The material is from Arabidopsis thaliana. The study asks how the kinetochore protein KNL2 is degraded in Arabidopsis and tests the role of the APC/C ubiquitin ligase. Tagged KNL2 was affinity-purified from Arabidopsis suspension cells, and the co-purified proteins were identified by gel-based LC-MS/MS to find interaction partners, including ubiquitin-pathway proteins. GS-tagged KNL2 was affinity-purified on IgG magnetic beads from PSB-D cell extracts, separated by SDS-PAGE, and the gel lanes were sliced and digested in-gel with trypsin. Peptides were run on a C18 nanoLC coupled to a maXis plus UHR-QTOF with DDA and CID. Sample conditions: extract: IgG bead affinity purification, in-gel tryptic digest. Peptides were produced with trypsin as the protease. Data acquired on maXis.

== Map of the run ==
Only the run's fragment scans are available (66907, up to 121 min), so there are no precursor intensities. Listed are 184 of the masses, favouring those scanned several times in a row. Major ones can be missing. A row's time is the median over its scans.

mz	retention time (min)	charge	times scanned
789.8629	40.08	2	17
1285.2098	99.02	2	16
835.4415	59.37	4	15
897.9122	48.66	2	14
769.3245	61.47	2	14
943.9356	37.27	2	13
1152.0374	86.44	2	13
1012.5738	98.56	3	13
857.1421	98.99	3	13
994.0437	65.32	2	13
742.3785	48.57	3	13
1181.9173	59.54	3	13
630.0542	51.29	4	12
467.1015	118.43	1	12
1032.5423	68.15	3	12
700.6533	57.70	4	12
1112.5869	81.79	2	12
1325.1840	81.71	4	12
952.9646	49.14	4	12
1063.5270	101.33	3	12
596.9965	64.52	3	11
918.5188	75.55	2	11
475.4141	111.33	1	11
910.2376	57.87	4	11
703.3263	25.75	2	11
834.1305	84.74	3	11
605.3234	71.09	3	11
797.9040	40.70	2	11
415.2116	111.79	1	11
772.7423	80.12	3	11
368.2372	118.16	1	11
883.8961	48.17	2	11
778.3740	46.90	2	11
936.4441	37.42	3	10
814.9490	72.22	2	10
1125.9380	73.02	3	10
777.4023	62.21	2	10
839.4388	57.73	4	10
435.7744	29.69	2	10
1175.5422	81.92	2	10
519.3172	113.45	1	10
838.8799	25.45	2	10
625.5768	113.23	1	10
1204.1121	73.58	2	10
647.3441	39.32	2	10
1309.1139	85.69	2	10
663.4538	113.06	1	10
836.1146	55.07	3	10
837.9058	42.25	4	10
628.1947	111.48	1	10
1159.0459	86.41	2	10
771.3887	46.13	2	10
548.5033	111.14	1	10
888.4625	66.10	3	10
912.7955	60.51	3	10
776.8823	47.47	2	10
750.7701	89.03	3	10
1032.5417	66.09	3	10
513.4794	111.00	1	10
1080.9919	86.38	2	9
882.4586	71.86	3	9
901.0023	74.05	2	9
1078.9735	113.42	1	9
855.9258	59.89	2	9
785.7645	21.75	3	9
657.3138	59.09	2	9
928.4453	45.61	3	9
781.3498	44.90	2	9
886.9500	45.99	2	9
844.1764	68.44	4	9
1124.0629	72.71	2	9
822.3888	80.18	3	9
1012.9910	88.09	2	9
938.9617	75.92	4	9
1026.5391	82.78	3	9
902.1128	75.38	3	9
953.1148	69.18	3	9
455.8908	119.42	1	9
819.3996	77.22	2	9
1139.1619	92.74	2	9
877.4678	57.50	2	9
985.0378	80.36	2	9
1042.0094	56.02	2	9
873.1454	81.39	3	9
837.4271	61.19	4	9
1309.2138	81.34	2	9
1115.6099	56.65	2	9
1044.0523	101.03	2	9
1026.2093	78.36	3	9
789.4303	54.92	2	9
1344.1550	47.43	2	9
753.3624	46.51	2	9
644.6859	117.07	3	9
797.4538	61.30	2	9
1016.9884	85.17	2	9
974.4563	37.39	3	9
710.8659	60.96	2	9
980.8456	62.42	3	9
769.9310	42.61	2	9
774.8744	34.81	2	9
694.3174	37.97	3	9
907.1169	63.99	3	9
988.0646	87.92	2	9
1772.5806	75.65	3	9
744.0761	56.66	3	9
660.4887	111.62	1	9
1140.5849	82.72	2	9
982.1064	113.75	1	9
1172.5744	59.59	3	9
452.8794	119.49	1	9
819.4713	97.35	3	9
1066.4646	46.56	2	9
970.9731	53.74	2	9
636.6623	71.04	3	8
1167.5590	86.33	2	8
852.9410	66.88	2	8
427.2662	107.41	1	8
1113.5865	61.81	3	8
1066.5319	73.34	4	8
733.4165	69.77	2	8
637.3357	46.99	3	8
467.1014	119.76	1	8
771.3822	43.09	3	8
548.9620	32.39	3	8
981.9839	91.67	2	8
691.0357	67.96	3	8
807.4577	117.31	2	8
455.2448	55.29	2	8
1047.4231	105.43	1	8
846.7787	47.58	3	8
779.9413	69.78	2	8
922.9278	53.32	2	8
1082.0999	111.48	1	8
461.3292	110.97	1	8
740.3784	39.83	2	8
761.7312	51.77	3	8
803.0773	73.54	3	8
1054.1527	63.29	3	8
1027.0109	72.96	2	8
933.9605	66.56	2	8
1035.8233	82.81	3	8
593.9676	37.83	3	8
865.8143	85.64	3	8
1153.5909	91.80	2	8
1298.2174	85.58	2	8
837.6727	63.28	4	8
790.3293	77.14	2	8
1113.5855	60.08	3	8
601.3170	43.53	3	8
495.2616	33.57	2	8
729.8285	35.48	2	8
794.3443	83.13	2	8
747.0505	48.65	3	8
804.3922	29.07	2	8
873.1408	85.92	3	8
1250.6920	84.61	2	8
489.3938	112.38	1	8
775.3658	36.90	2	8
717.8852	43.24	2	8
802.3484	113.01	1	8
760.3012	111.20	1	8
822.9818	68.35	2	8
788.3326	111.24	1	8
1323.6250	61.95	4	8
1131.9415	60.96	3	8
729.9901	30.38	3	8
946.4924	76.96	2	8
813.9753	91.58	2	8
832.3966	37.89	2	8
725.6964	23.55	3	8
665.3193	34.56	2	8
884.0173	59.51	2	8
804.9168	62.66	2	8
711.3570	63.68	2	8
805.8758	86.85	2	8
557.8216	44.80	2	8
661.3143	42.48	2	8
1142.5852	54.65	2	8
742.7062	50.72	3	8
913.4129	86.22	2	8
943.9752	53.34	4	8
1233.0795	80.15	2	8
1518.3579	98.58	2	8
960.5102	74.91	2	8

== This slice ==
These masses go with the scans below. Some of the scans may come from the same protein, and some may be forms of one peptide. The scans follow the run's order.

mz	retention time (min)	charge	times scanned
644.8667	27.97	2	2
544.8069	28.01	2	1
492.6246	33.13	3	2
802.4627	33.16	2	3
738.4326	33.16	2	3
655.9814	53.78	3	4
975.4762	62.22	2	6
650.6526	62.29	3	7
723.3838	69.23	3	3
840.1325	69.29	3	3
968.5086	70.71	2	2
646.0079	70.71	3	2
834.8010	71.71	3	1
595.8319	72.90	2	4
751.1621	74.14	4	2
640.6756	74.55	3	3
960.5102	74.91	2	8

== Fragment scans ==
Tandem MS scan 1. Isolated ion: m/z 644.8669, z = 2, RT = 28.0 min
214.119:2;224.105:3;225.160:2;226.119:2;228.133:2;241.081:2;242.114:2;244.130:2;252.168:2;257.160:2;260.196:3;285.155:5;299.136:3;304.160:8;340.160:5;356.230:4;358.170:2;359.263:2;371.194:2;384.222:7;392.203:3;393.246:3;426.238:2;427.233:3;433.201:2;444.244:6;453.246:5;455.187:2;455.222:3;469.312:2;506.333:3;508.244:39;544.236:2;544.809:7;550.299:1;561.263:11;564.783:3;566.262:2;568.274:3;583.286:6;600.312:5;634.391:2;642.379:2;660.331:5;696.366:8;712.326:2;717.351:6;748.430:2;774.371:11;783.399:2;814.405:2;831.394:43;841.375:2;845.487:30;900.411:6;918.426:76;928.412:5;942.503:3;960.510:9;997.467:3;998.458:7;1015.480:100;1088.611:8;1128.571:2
Fragment assignments:
393.246 y3
506.333 y4
634.391 y5
748.430 y6
845.487 y7
960.510 y8
1088.611 y9
544.809 y9^2
444.244 b4
783.399 b7
392.203 b7^2
942.503 y8-H2O
426.238 b4-H2O
Candidate: TVKDPNQLFVK 99%
Protein: DEAD-box ATP-dependent RNA helicase 38 (RH38, Q93ZG7)

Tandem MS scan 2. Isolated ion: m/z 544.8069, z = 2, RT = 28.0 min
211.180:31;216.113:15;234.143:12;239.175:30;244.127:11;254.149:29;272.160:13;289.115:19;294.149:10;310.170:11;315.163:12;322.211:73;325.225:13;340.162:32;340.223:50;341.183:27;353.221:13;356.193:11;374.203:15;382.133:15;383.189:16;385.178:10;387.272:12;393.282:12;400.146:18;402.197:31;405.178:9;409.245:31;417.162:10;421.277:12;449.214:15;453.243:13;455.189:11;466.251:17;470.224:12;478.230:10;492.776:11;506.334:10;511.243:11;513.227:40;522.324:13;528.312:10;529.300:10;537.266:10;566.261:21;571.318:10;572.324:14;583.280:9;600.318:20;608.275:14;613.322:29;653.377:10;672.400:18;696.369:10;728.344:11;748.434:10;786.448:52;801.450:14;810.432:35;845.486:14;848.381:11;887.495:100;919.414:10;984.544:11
Fragment assignments:
506.334 y4
748.434 y6
845.486 y7
244.127 b2
341.183 b3
583.280 b5
696.369 b6
566.261 b5-NH3
Candidate: KDPNQLFVK 30%; alternatively anything else 70%
Protein: DEAD-box ATP-dependent RNA helicase 38 (RH38, Q93ZG7), if the peptide is right

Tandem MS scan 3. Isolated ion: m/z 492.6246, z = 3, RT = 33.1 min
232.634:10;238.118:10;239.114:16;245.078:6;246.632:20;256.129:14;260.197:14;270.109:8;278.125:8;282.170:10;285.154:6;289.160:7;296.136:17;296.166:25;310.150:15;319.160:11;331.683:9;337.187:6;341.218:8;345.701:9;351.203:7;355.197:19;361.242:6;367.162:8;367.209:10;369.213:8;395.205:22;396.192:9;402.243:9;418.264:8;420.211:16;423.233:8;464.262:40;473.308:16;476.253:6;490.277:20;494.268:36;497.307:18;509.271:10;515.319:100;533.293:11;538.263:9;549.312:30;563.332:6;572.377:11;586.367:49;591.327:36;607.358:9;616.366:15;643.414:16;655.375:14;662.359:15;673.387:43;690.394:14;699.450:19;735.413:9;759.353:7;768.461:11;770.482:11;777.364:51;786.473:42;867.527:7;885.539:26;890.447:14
Fragment assignments:
260.197 y2
361.242 y3
418.264 y4
515.319 y5
616.366 y6
673.387 y7
786.473 y8
885.539 y9
355.197 b4
246.632 b5^2
591.327 b6
296.166 b6^2
690.394 b7
345.701 b7^2
402.243 b8^2
497.307 y5-H2O
655.375 y7-H2O
768.461 y8-H2O
867.527 y9-H2O
337.187 b4-H2O
549.312 b12-H2O^2
563.332 a6
238.118 internal GTP-H2O
256.129 internal GTP
278.125 internal SAH-H2O
296.136 internal SAH
369.213 internal IGTP
395.205 internal VSAH
Candidate: PVSAHVVIGTPGTLK 99%
Protein: DEAD-box ATP-dependent RNA helicase 38 (RH38, Q93ZG7)

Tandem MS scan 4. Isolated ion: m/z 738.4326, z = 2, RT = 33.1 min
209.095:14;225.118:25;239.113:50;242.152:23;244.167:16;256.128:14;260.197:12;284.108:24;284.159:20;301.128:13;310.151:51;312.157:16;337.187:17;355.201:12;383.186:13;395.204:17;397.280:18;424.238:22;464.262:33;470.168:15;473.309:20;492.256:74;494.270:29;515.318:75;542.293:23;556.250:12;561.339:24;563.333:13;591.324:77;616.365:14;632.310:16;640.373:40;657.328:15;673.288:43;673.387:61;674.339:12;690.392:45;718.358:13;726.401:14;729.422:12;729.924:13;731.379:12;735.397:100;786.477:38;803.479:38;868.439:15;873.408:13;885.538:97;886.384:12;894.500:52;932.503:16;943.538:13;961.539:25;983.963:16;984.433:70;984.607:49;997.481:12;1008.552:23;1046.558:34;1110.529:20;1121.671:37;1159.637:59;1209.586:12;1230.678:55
Same neutral mass as scan 3, in a different charge state and at about the same time. The peaks in common include that scan's b6, b7, y2, y5, y6, y7, y8 and y9.
Fragment assignments:
260.197 y2
515.318 y5
616.365 y6
673.387 y7
786.477 y8
885.538 y9
984.607 y10
1121.671 y11
561.339 y11^2
640.373 y13^2
284.159 b3
355.201 b4
492.256 b5
591.324 b6
690.392 b7
803.479 b8
961.539 b10
337.187 b4-H2O
943.538 b10-H2O
464.262 a5
563.333 a6
729.422 prec-H2O^2
729.924 prec-NH3^2
256.128 internal GTP
395.204 internal VSAH
Candidate: PVSAHVVIGTPGTLK 99%
Protein: DEAD-box ATP-dependent RNA helicase 38 (RH38, Q93ZG7)

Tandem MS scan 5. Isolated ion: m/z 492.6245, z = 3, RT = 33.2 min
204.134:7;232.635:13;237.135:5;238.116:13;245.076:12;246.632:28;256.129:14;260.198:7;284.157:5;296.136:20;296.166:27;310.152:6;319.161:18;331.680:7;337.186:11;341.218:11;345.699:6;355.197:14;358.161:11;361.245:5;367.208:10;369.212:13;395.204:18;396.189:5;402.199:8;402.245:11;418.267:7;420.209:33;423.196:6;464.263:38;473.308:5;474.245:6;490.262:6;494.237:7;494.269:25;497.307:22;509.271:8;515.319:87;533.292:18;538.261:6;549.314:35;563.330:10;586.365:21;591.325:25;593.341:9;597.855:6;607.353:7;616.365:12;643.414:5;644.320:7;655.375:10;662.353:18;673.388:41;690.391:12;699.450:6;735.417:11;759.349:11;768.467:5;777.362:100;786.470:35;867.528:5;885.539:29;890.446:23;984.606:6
Same precursor as scan 3 and at about the same time. Shared peaks include scan 3's y2, y3, y4, y5, y6, y7, y8 and y9.
Fragment assignments:
260.198 y2
361.245 y3
418.267 y4
515.319 y5
616.365 y6
673.388 y7
786.470 y8
885.539 y9
984.606 y10
284.157 b3
355.197 b4
246.632 b5^2
591.325 b6
296.166 b6^2
690.391 b7
345.699 b7^2
402.245 b8^2
497.307 y5-H2O
655.375 y7-H2O
768.467 y8-H2O
867.528 y9-H2O
337.186 b4-H2O
474.245 b5-H2O
549.314 b12-H2O^2
563.330 a6
237.135 internal HV
256.129 internal GTP
296.136 internal SAH
369.212 internal IGTP
395.204 internal VSAH
Candidate: PVSAHVVIGTPGTLK 99%
Protein: DEAD-box ATP-dependent RNA helicase 38 (RH38, Q93ZG7)

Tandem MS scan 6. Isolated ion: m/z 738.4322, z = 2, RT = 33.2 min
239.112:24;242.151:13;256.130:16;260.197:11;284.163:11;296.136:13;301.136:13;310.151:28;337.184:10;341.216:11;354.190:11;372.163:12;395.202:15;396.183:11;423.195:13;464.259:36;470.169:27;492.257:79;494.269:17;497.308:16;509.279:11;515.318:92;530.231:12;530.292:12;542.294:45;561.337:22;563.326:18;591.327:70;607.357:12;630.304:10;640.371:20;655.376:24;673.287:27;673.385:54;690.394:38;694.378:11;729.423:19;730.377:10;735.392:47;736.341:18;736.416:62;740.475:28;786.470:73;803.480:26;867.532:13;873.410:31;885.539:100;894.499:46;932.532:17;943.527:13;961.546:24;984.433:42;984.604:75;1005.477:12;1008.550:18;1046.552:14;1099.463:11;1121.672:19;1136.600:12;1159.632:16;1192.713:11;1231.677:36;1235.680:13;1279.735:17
Same precursor as scan 4 and at about the same time. Recurring here: that scan's y5, y7, y8, y9, y10, y11, y11^2 and y13^2.
Fragment assignments:
260.197 y2
515.318 y5
673.385 y7
786.470 y8
885.539 y9
984.604 y10
1121.672 y11
561.337 y11^2
1192.713 y12
1279.735 y13
640.371 y13^2
284.163 b3
492.257 b5
591.327 b6
690.394 b7
803.480 b8
961.546 b10
497.308 y5-H2O
655.376 y7-H2O
867.532 y9-H2O
337.184 b4-H2O
943.527 b10-H2O
464.259 a5
563.326 a6
729.423 prec-H2O^2
256.130 internal GTP
296.136 internal SAH
395.202 internal VSAH
Candidate: PVSAHVVIGTPGTLK 99%
Protein: DEAD-box ATP-dependent RNA helicase 38 (RH38, Q93ZG7)

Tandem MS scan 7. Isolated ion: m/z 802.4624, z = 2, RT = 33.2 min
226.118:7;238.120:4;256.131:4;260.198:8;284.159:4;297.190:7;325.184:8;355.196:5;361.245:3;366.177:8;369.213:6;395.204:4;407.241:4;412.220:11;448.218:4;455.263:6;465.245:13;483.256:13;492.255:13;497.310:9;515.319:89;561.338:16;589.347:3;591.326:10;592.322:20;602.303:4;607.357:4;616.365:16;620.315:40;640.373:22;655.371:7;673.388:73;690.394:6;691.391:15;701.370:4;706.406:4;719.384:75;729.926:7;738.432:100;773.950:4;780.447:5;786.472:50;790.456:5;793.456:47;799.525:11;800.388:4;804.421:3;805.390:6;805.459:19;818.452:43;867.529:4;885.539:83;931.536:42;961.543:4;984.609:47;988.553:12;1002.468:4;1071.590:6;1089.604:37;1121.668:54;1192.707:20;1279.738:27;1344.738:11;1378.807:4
Against scan 3, the neutral mass is about 128.06 Da heavier. Recurring here: scan 3's y2, y3, y5, y6, y7, y8 and y9. Moved by the same mass: that scan's b4 to 483.256 (b6 here), b6 to 719.384 (b8 here), b7 to 818.452 (b9 here).
Fragment assignments:
260.198 y2
361.245 y3
515.319 y5
616.365 y6
673.388 y7
786.472 y8
885.539 y9
984.609 y10
1121.668 y11
561.338 y11^2
1192.707 y12
1279.738 y13
640.373 y13^2
1378.807 y14
738.432 y15^2
773.950 y16^2
226.118 b3
325.184 b4
412.220 b5
483.256 b6
620.315 b7
719.384 b8
818.452 b9
931.536 b10
988.553 b11
1089.604 b12
1344.738 b15
497.310 y5-H2O
867.529 y9-H2O
729.926 y15-NH3^2
465.245 b6-H2O
602.303 b7-H2O
701.370 b8-H2O
1071.590 b12-H2O
297.190 a4
455.263 a6
592.322 a7
691.391 a8
790.456 a9
793.456 prec-H2O^2
238.120 internal GTP-H2O
256.131 internal GTP
284.159 internal PVS
355.196 internal APVS
369.213 internal IGTP
395.204 internal VSAH
407.241 internal AHVV
492.255 internal PVSAH
591.326 internal PVSAHV
Candidate: GAPVSAHVVIGTPGTLK 99%
Protein: DEAD-box ATP-dependent RNA helicase 38 (RH38, Q93ZG7)

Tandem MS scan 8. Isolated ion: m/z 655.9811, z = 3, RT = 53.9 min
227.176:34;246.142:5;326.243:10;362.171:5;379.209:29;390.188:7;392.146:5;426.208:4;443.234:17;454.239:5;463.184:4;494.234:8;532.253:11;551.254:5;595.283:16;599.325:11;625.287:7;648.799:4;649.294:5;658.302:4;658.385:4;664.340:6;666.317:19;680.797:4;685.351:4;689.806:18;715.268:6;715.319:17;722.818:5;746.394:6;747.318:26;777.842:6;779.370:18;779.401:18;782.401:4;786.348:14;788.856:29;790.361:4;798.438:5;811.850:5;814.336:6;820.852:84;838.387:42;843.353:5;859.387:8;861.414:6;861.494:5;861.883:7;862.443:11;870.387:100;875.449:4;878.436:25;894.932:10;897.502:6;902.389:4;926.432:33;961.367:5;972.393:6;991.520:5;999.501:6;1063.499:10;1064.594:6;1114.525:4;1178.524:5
Fragment assignments:
379.209 y3
494.234 y4
595.283 y5
666.317 y6
779.401 y7
926.432 y8
1063.499 y9
532.253 y9^2
1178.524 y10
625.287 y11^2
689.806 y12^2
747.318 y13^2
820.852 y14^2
870.387 y15^2
227.176 b2
326.243 b3
649.294 y6-NH3
862.443 y8-CH4SO
999.501 y9-CH4SO
1114.525 y10-CH4SO
680.797 y12-H2O^2
715.319 y13-CH4SO^2
788.856 y14-CH4SO^2
811.850 y14-H2O^2
838.387 y15-CH4SO^2
362.171 internal VFD
392.146 internal FDE
463.184 internal FDEA
Candidate: ILVFDEADHM(+15.99)LATDGFR 99%
Protein: DEAD-box ATP-dependent RNA helicase 38 (RH38, Q93ZG7)

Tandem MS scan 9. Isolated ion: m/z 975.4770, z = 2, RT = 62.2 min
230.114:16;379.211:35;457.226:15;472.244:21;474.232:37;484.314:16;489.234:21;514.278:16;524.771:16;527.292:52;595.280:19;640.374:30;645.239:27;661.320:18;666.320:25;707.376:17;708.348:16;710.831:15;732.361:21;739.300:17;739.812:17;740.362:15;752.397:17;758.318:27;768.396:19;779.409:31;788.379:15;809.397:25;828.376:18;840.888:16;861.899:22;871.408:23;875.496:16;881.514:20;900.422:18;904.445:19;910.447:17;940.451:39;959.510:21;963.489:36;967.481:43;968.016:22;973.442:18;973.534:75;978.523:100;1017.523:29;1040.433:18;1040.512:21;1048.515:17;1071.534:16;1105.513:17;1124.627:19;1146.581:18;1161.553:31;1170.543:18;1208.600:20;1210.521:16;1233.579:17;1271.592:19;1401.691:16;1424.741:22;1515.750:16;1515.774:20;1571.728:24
Relative to scan 8, the neutral mass is about 15.98 Da lighter. Shared peaks include that scan's y3, y5, y6 and y7. Moved by the same mass: that scan's y8 to 910.447.
Fragment assignments:
379.211 y3
595.280 y5
666.320 y6
779.409 y7
910.447 y8
1233.579 y11
1040.512 b9
1571.728 b14
Candidate: ILVFDEADHMLATDGFR 90%
Protein: DEAD-box ATP-dependent RNA helicase 38 (RH38, Q93ZG7)

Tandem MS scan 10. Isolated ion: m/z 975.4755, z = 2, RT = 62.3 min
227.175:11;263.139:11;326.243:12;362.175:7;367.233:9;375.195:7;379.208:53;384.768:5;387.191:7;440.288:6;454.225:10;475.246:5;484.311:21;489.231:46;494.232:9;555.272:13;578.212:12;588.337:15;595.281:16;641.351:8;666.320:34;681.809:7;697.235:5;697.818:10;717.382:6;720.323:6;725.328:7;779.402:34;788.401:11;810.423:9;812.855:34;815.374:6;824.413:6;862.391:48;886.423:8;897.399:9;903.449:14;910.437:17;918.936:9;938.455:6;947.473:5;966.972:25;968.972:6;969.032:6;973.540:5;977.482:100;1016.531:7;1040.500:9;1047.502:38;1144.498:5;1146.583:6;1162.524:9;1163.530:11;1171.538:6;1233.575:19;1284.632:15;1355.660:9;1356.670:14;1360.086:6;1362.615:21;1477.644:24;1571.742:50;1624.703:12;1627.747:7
The same precursor as scan 9 and at about the same time. Shared peaks include that scan's b9, b14, y3, y5, y6, y7, y8 and y11.
Fragment assignments:
379.208 y3
494.232 y4
595.281 y5
666.320 y6
779.402 y7
910.437 y8
1047.502 y9
1162.524 y10
1233.575 y11
1362.615 y12
681.809 y12^2
1477.644 y13
1624.703 y14
812.855 y14^2
862.391 y15^2
918.936 y16^2
227.175 b2
326.243 b3
588.337 b5
717.382 b6
903.449 b8
1040.500 b9
1171.538 b10
1284.632 b11
1355.660 b12
1571.742 b14
966.972 prec-NH3^2
1163.530 y10 iso1
1356.670 b12 iso1
Candidate: ILVFDEADHMLATDGFR 99%
Protein: DEAD-box ATP-dependent RNA helicase 38 (RH38, Q93ZG7)

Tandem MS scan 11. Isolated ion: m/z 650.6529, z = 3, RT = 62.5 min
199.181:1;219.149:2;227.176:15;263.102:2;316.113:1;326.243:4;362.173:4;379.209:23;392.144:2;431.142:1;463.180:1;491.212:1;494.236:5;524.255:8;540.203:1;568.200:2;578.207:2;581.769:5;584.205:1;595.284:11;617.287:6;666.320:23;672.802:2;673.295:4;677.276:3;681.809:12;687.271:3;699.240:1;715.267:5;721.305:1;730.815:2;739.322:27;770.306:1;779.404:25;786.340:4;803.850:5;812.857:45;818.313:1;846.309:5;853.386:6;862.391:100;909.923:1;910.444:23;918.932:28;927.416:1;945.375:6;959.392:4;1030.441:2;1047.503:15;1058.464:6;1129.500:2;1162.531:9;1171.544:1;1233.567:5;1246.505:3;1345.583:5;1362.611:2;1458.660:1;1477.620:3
Same neutral mass as scan 10, at another charge and at about the same time. Recurring here: that scan's y9, y10, y11, y12, y12^2, y14^2, y15^2 and y16^2.
Fragment assignments:
379.209 y3
494.236 y4
595.284 y5
666.320 y6
779.404 y7
910.444 y8
1047.503 y9
524.255 y9^2
1162.531 y10
581.769 y10^2
1233.567 y11
617.287 y11^2
1362.611 y12
681.809 y12^2
739.322 y13^2
812.857 y14^2
862.391 y15^2
918.932 y16^2
227.176 b2
326.243 b3
1171.544 b10
1345.583 y12-NH3
672.802 y12-H2O^2
673.295 y12-NH3^2
730.815 y13-NH3^2
803.850 y14-H2O^2
853.386 y15-H2O^2
909.923 y16-H2O^2
199.181 a2
263.102 internal FD
316.113 internal DEA
362.173 internal VFD
392.144 internal FDE
431.142 internal DEAD
463.180 internal FDEA
491.212 internal VFDE
Candidate: ILVFDEADHMLATDGFR 99%
Protein: DEAD-box ATP-dependent RNA helicase 38 (RH38, Q93ZG7)

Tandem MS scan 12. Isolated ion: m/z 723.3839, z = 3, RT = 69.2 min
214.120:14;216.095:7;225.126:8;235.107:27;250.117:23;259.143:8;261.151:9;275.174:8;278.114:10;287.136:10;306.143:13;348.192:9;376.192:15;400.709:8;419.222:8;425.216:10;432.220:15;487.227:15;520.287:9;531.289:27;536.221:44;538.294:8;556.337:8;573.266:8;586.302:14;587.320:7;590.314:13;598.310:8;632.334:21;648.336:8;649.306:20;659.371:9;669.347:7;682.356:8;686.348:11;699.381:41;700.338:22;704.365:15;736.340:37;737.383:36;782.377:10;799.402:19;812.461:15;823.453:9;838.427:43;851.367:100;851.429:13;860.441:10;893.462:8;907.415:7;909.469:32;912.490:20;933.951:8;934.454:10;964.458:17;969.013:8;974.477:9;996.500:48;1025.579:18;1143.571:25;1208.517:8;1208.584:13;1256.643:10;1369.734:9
Fragment assignments:
590.314 y5
737.383 y6
838.427 y7
909.469 y8
996.500 y9
1143.571 y10
1256.643 y11
1369.734 y12
214.120 b2
425.216 b4
700.338 b6
799.402 b7
912.490 b8
1025.579 b9
969.013 y17-H2O^2
782.377 b7-NH3
306.143 internal FSA
348.192 internal LFS
487.227 internal PNFQ
586.302 internal PNFQV
699.381 internal PNFQVL
Candidate: VNPNFQVLLFSATFNETVK 99%
Protein: DEAD-box ATP-dependent RNA helicase 38 (RH38, Q93ZG7)

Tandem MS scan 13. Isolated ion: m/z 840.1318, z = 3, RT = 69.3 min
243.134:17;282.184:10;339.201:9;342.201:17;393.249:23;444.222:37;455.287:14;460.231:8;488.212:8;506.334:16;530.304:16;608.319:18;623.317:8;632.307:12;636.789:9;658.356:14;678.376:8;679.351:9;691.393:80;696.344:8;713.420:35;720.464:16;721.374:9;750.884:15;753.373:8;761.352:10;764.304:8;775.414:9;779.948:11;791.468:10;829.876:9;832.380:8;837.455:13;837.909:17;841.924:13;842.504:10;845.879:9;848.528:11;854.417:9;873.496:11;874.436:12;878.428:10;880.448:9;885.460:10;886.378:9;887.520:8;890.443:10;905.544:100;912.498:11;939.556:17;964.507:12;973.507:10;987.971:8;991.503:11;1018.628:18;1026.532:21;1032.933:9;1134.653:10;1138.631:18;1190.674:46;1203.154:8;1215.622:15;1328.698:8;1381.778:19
Fragment assignments:
393.249 y3
506.334 y4
720.464 y6
848.528 y7
905.544 y8
1018.628 y9
1190.674 y11
1138.631 y20^2
1203.154 y21^2
243.134 b2
342.201 b3
455.287 b4
939.556 b8
1215.622 b10
608.319 b10^2
750.884 b13^2
Candidate: IEVIKDQIM(+15.99)ELGDIGQTIIFVK 99%
Protein: DEAD-box ATP-dependent RNA helicase 38 (RH38, Q93ZG7)

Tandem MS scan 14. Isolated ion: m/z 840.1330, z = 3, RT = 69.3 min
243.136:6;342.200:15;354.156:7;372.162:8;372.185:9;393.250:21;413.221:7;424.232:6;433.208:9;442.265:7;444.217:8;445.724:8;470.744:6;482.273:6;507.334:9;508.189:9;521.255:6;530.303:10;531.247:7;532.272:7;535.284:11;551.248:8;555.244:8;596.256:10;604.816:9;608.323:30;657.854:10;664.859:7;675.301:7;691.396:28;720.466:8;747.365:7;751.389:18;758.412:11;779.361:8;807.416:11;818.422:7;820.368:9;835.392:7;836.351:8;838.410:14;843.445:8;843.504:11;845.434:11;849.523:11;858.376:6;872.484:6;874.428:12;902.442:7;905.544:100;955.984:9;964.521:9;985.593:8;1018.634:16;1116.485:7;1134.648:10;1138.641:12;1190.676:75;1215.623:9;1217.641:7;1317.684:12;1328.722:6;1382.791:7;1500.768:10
Same precursor as scan 13 and at about the same time. Shared peaks include that scan's b10, b10^2, y3, y6, y8, y9, y11 and y20^2.
Fragment assignments:
393.250 y3
720.466 y6
905.544 y8
1018.634 y9
1190.676 y11
1138.641 y20^2
243.136 b2
342.200 b3
1215.623 b10
608.323 b10^2
1328.722 b11
664.859 b11^2
1500.768 b13
807.416 b14^2
535.284 b9-NH3^2
Candidate: IEVIKDQIM(+15.99)ELGDIGQTIIFVK 90%
Protein: DEAD-box ATP-dependent RNA helicase 38 (RH38, Q93ZG7)

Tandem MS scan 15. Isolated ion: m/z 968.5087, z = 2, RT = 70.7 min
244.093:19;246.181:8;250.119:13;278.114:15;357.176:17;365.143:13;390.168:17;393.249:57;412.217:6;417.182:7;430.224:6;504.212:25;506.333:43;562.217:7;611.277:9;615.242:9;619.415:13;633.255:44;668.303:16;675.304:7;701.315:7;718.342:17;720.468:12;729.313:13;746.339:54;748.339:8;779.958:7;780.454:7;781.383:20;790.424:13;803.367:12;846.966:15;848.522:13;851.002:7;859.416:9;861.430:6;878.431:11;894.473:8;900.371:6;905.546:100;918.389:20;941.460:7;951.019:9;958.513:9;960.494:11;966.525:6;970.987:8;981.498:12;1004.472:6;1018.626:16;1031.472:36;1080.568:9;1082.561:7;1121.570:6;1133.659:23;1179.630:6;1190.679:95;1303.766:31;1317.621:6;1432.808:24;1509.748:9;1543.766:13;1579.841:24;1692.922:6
Compared with scan 13, this peptide measures about 582.37 Da lighter. Recurring here: scan 13's y3, y4, y6, y7, y8, y9 and y11. Shifted by that mass: scan 13's b8 to 357.176 (b3 here), b10 to 633.255 (b5 here).
Fragment assignments:
246.181 y2
393.249 y3
506.333 y4
619.415 y5
720.468 y6
848.522 y7
905.546 y8
1018.626 y9
1133.659 y10
1190.679 y11
1303.766 y12
1432.808 y13
1579.841 y14
790.424 y14^2
1692.922 y15
846.966 y15^2
244.093 b2
357.176 b3
504.212 b4
633.255 b5
746.339 b6
803.367 b7
918.389 b8
1031.472 b9
1543.766 b14
615.242 b5-H2O
729.313 b6-NH3
900.371 b8-H2O
718.342 a6
390.168 internal IM(+15.99)E
Candidate: DQIM(+15.99)ELGDIGQTIIFVK 99%
Protein: DEAD-box ATP-dependent RNA helicase 38 (RH38, Q93ZG7)

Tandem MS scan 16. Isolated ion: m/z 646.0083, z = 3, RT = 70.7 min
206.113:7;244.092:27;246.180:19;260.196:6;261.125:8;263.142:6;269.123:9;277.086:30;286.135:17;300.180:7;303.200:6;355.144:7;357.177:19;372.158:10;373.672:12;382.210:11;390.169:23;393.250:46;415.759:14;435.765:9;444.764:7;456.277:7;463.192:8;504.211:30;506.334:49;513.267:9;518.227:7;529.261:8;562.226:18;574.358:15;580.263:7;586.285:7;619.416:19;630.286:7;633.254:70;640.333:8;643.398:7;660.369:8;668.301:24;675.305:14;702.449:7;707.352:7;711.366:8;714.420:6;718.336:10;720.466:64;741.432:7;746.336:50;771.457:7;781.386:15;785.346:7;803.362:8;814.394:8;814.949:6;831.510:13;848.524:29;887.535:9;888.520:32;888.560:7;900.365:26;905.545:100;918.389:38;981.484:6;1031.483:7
Same neutral mass as scan 15, at another charge and at about the same time. Shared peaks include that scan's b9, y2, y3, y4, y5, y6, y7 and y8.
Fragment assignments:
246.180 y2
393.250 y3
506.334 y4
619.416 y5
720.466 y6
848.524 y7
905.545 y8
244.092 b2
357.177 b3
504.211 b4
633.254 b5
746.336 b6
803.362 b7
918.389 b8
1031.483 b9
702.449 y6-H2O
415.759 y7-H2O^2
887.535 y8-H2O
888.520 y8-NH3
444.764 y8-NH3^2
785.346 b7-H2O
640.333 prec-NH3^3
261.125 internal IM(+15.99)
277.086 internal M(+15.99)E
372.158 internal IM(+15.99)E-H2O
390.169 internal IM(+15.99)E
518.227 internal QIM(+15.99)E
Candidate: DQIM(+15.99)ELGDIGQTIIFVK 99%
Protein: DEAD-box ATP-dependent RNA helicase 38 (RH38, Q93ZG7)

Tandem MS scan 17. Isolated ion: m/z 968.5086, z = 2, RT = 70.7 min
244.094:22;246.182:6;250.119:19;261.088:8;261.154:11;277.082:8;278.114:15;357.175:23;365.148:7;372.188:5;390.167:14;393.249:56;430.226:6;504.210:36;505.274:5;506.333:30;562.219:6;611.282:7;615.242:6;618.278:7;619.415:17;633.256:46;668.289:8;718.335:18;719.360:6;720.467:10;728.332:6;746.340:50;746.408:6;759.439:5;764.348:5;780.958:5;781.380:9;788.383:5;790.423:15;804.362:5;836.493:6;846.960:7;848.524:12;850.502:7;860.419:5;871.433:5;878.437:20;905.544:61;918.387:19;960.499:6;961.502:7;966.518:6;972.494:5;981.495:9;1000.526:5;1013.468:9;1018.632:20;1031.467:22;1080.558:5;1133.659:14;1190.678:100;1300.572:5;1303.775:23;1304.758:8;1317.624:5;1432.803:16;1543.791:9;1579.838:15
Same precursor as scan 15 and at about the same time. The peaks in common include scan 15's y9, y10, y11, y12, y13, y14, y14^2 and y15^2.
Fragment assignments:
246.182 y2
393.249 y3
506.333 y4
619.415 y5
720.467 y6
848.524 y7
905.544 y8
1018.632 y9
1133.659 y10
1190.678 y11
1303.775 y12
1432.803 y13
1579.838 y14
790.423 y14^2
846.960 y15^2
244.094 b2
357.175 b3
504.210 b4
633.256 b5
746.340 b6
918.387 b8
1031.467 b9
615.242 b5-H2O
728.332 b6-H2O
1013.468 b9-H2O
1300.572 b12-NH3
390.167 internal IM(+15.99)E
Candidate: DQIM(+15.99)ELGDIGQTIIFVK 99%
Protein: DEAD-box ATP-dependent RNA helicase 38 (RH38, Q93ZG7)

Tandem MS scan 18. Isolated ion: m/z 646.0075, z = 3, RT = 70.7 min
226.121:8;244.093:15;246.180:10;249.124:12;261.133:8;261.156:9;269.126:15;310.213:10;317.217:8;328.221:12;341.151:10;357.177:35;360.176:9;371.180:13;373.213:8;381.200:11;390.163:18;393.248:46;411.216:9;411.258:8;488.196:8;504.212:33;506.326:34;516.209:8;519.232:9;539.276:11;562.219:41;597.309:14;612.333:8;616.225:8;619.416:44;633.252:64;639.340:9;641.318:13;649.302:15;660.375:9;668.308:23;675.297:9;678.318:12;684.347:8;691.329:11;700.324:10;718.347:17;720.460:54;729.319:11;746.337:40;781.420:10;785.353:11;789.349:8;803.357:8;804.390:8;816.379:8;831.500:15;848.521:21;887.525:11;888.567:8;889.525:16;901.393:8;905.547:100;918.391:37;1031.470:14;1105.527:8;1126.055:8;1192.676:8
The same neutral mass as scan 17, in a different charge state and at about the same time. Recurring here: that scan's b9, y2, y3, y4, y5, y6, y7 and y8.
Fragment assignments:
246.180 y2
393.248 y3
506.326 y4
619.416 y5
310.213 y5^2
720.460 y6
848.521 y7
905.547 y8
244.093 b2
357.177 b3
504.212 b4
633.252 b5
746.337 b6
803.357 b7
918.391 b8
1031.470 b9
831.500 y7-NH3
887.525 y8-H2O
781.420 y14-H2O^2
616.225 b5-NH3
729.319 b6-NH3
785.353 b7-H2O
718.347 a6
328.221 internal TII
Candidate: DQIM(+15.99)ELGDIGQTIIFVK 99%
Protein: DEAD-box ATP-dependent RNA helicase 38 (RH38, Q93ZG7)

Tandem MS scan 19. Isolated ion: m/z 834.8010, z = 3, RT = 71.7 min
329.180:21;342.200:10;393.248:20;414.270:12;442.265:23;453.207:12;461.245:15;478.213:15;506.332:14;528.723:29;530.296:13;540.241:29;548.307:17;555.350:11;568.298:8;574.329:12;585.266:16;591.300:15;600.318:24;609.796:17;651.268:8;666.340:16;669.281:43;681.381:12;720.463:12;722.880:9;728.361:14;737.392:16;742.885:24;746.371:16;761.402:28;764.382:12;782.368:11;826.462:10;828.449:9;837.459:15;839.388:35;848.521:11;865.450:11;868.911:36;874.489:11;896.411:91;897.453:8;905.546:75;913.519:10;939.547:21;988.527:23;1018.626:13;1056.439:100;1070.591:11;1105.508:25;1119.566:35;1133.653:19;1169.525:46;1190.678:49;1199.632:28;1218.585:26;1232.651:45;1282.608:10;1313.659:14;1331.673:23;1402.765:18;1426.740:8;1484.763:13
Against scan 13, this peptide measures about 15.99 Da lighter. Recurring here: that scan's b8, y3, y4, y6, y7, y8, y9 and y11. Moved by the same mass, divided by the ion's charge: scan 13's b10 to 1199.632, b10^2 to 600.318, b13^2 to 742.885.
Fragment assignments:
393.248 y3
506.332 y4
720.463 y6
848.521 y7
905.546 y8
1018.626 y9
1133.653 y10
1190.678 y11
342.200 b3
826.462 b7
939.547 b8
1070.591 b9
1199.632 b10
600.318 b10^2
1484.763 b13
742.885 b13^2
681.381 b6-NH3
Candidate: IEVIKDQIMELGDIGQTIIFVK 99%
Protein: DEAD-box ATP-dependent RNA helicase 38 (RH38, Q93ZG7)
Another precursor seems to contribute: LSFTVSEPEDLLLC(+57.02)GGLESYDR [z=3] - y3 453.207, y4 540.241, b5 548.307, y5 669.281, b7 764.382, y6 782.368, y7 839.388, y8 896.411, y9 1056.439, b10 1105.508, y10 1169.525, b11 1218.585, y11 1282.608, b12 1331.673

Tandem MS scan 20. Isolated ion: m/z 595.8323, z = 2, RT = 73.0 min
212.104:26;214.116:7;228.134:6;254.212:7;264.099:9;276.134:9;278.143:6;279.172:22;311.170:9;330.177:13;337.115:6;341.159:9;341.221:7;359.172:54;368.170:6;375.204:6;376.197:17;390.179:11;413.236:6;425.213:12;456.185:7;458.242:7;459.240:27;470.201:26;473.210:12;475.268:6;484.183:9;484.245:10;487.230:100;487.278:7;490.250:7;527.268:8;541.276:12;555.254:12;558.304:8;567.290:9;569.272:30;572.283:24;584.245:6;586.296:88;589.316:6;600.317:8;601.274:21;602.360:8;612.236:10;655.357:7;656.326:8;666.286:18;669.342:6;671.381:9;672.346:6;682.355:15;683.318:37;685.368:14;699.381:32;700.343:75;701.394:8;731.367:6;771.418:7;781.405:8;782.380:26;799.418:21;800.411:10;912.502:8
Relative to scan 12, this peptide measures about 977.48 Da lighter. The peaks in common include that scan's b2, b4, b6, b7 and b8.
Fragment assignments:
279.172 y2
214.116 b2
311.170 b3
425.213 b4
572.283 b5
700.343 b6
799.418 b7
912.502 b8
602.360 y5-NH3
555.254 b5-NH3
683.318 b6-NH3
781.405 b7-H2O
782.380 b7-NH3
672.346 a6
771.418 a7
341.221 internal QVL
359.172 internal PNF
375.204 internal FQV
390.179 internal NFQ
487.230 internal PNFQ
586.296 internal PNFQV
699.381 internal PNFQVL
Candidate: VNPNFQVLLF 99%
Protein: DEAD-box ATP-dependent RNA helicase 38 (RH38, Q93ZG7)

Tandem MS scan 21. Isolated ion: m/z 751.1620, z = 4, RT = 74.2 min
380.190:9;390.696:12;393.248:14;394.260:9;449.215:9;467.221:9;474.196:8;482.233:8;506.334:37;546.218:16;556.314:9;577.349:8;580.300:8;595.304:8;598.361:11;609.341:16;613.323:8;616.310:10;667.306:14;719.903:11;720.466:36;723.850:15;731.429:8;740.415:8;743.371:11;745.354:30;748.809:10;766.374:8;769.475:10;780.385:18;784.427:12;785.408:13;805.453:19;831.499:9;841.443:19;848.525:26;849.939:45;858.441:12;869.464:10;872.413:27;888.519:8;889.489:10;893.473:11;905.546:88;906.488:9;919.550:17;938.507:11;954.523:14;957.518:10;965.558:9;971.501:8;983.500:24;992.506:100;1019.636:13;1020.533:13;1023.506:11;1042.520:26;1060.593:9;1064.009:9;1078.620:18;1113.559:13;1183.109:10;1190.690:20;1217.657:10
Against scan 19, the neutral mass is about 499.24 Da heavier. Recurring here: scan 19's y3, y4, y6, y7, y8 and y11. Moved by the same mass, divided by the ion's charge: scan 19's b3 to 841.443 (b7 here), b10^2 to 849.939 (b14^2 here), b13^2 to 992.506 (b17^2 here).
Fragment assignments:
393.248 y3
506.334 y4
720.466 y6
848.525 y7
905.546 y8
1190.690 y11
613.323 b5
841.443 b7
954.523 b8
719.903 b12^2
785.408 b13^2
849.939 b14^2
906.488 b15^2
992.506 b17^2
831.499 y7-NH3
888.519 y8-NH3
482.233 b4-H2O
983.500 b17-H2O^2
1183.109 b21-H2O^2
Candidate: EQNKIEVIKDQIMELGDIGQTIIFVK 99%
Protein: DEAD-box ATP-dependent RNA helicase 38 (RH38, Q93ZG7)

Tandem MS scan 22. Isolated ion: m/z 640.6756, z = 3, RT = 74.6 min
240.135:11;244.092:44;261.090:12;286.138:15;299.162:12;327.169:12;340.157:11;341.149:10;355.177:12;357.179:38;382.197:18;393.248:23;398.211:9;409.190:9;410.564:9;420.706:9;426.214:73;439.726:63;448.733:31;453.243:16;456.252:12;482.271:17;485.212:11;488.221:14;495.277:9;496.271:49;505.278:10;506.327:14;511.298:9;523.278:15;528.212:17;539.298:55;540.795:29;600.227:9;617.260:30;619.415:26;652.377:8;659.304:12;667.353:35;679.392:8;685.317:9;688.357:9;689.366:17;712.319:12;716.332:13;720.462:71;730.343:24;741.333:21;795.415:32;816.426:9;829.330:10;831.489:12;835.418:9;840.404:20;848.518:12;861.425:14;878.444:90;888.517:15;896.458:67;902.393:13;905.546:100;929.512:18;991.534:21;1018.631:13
Compared with scan 18, the neutral mass is about 16.00 Da lighter. Shared peaks include that scan's b2, b3, y3, y4, y5, y6, y7 and y8. Moved by the same mass: scan 18's b4 to 488.221, b5 to 617.260, b6 to 730.343, b8 to 902.393.
Fragment assignments:
393.248 y3
506.327 y4
619.415 y5
720.462 y6
848.518 y7
905.546 y8
1018.631 y9
652.377 y12^2
244.092 b2
357.179 b3
488.221 b4
617.260 b5
730.343 b6
902.393 b8
831.489 y7-NH3
888.517 y8-NH3
600.227 b5-NH3
286.138 internal LGD
Candidate: DQIMELGDIGQTIIFVK 99%
Protein: DEAD-box ATP-dependent RNA helicase 38 (RH38, Q93ZG7)

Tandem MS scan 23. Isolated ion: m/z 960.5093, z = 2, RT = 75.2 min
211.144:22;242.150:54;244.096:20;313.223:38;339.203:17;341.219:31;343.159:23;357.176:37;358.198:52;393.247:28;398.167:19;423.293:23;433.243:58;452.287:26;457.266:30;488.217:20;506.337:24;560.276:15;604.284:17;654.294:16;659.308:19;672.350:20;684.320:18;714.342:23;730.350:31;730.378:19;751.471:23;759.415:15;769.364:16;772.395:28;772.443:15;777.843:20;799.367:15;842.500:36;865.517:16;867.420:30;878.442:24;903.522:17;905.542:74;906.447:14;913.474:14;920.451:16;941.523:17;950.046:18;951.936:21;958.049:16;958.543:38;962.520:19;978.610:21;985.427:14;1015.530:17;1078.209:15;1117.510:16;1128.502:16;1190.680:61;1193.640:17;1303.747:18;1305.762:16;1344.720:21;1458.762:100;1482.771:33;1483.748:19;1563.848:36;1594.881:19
The same neutral mass as scan 22, at another charge. Shared peaks include that scan's b2, b3, b4, b6, y3, y4 and y8.
Fragment assignments:
393.247 y3
506.337 y4
905.542 y8
1190.680 y11
1303.747 y12
1563.848 y14
244.096 b2
357.176 b3
488.217 b4
730.350 b6
769.364 b7-H2O
343.159 internal GDIG
Candidate: DQIMELGDIGQTIIFVK 99%
Protein: DEAD-box ATP-dependent RNA helicase 38 (RH38, Q93ZG7)

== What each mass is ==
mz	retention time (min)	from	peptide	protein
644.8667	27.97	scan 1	TVKDPNQLFVK	RH38
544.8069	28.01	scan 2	KDPNQLFVK (only a guess)	RH38, if the peptide is right
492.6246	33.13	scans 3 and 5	PVSAHVVIGTPGTLK	RH38
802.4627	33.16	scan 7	GAPVSAHVVIGTPGTLK	RH38
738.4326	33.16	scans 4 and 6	PVSAHVVIGTPGTLK	RH38
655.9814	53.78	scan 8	ILVFDEADHM(+15.99)LATDGFR	RH38
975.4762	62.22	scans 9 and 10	ILVFDEADHMLATDGFR	RH38
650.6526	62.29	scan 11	ILVFDEADHMLATDGFR	RH38
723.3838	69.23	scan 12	VNPNFQVLLFSATFNETVK	RH38
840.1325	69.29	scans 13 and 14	IEVIKDQIM(+15.99)ELGDIGQTIIFVK	RH38
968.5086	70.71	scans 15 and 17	DQIM(+15.99)ELGDIGQTIIFVK	RH38
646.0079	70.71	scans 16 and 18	DQIM(+15.99)ELGDIGQTIIFVK	RH38
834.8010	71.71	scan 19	IEVIKDQIMELGDIGQTIIFVK	RH38
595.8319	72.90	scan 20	VNPNFQVLLF	RH38
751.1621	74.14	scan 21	EQNKIEVIKDQIMELGDIGQTIIFVK	RH38
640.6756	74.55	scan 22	DQIMELGDIGQTIIFVK	RH38
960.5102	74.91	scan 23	DQIMELGDIGQTIIFVK	RH38

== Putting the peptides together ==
- Scans 1, 3, 4, 5, 6, 7, 8, 9, 10, 11, 12, 13, 14, 15, 16, 17, 18, 19, 20, 21, 22 and 23: 9 peptides of DEAD-box ATP-dependent RNA helicase 38 (RH38, Q93ZG7). These scans cover residues 210-226, 241-257, 270-288, 294-304 and 323-348 of its 496 residues. Scan 2 may belong here too.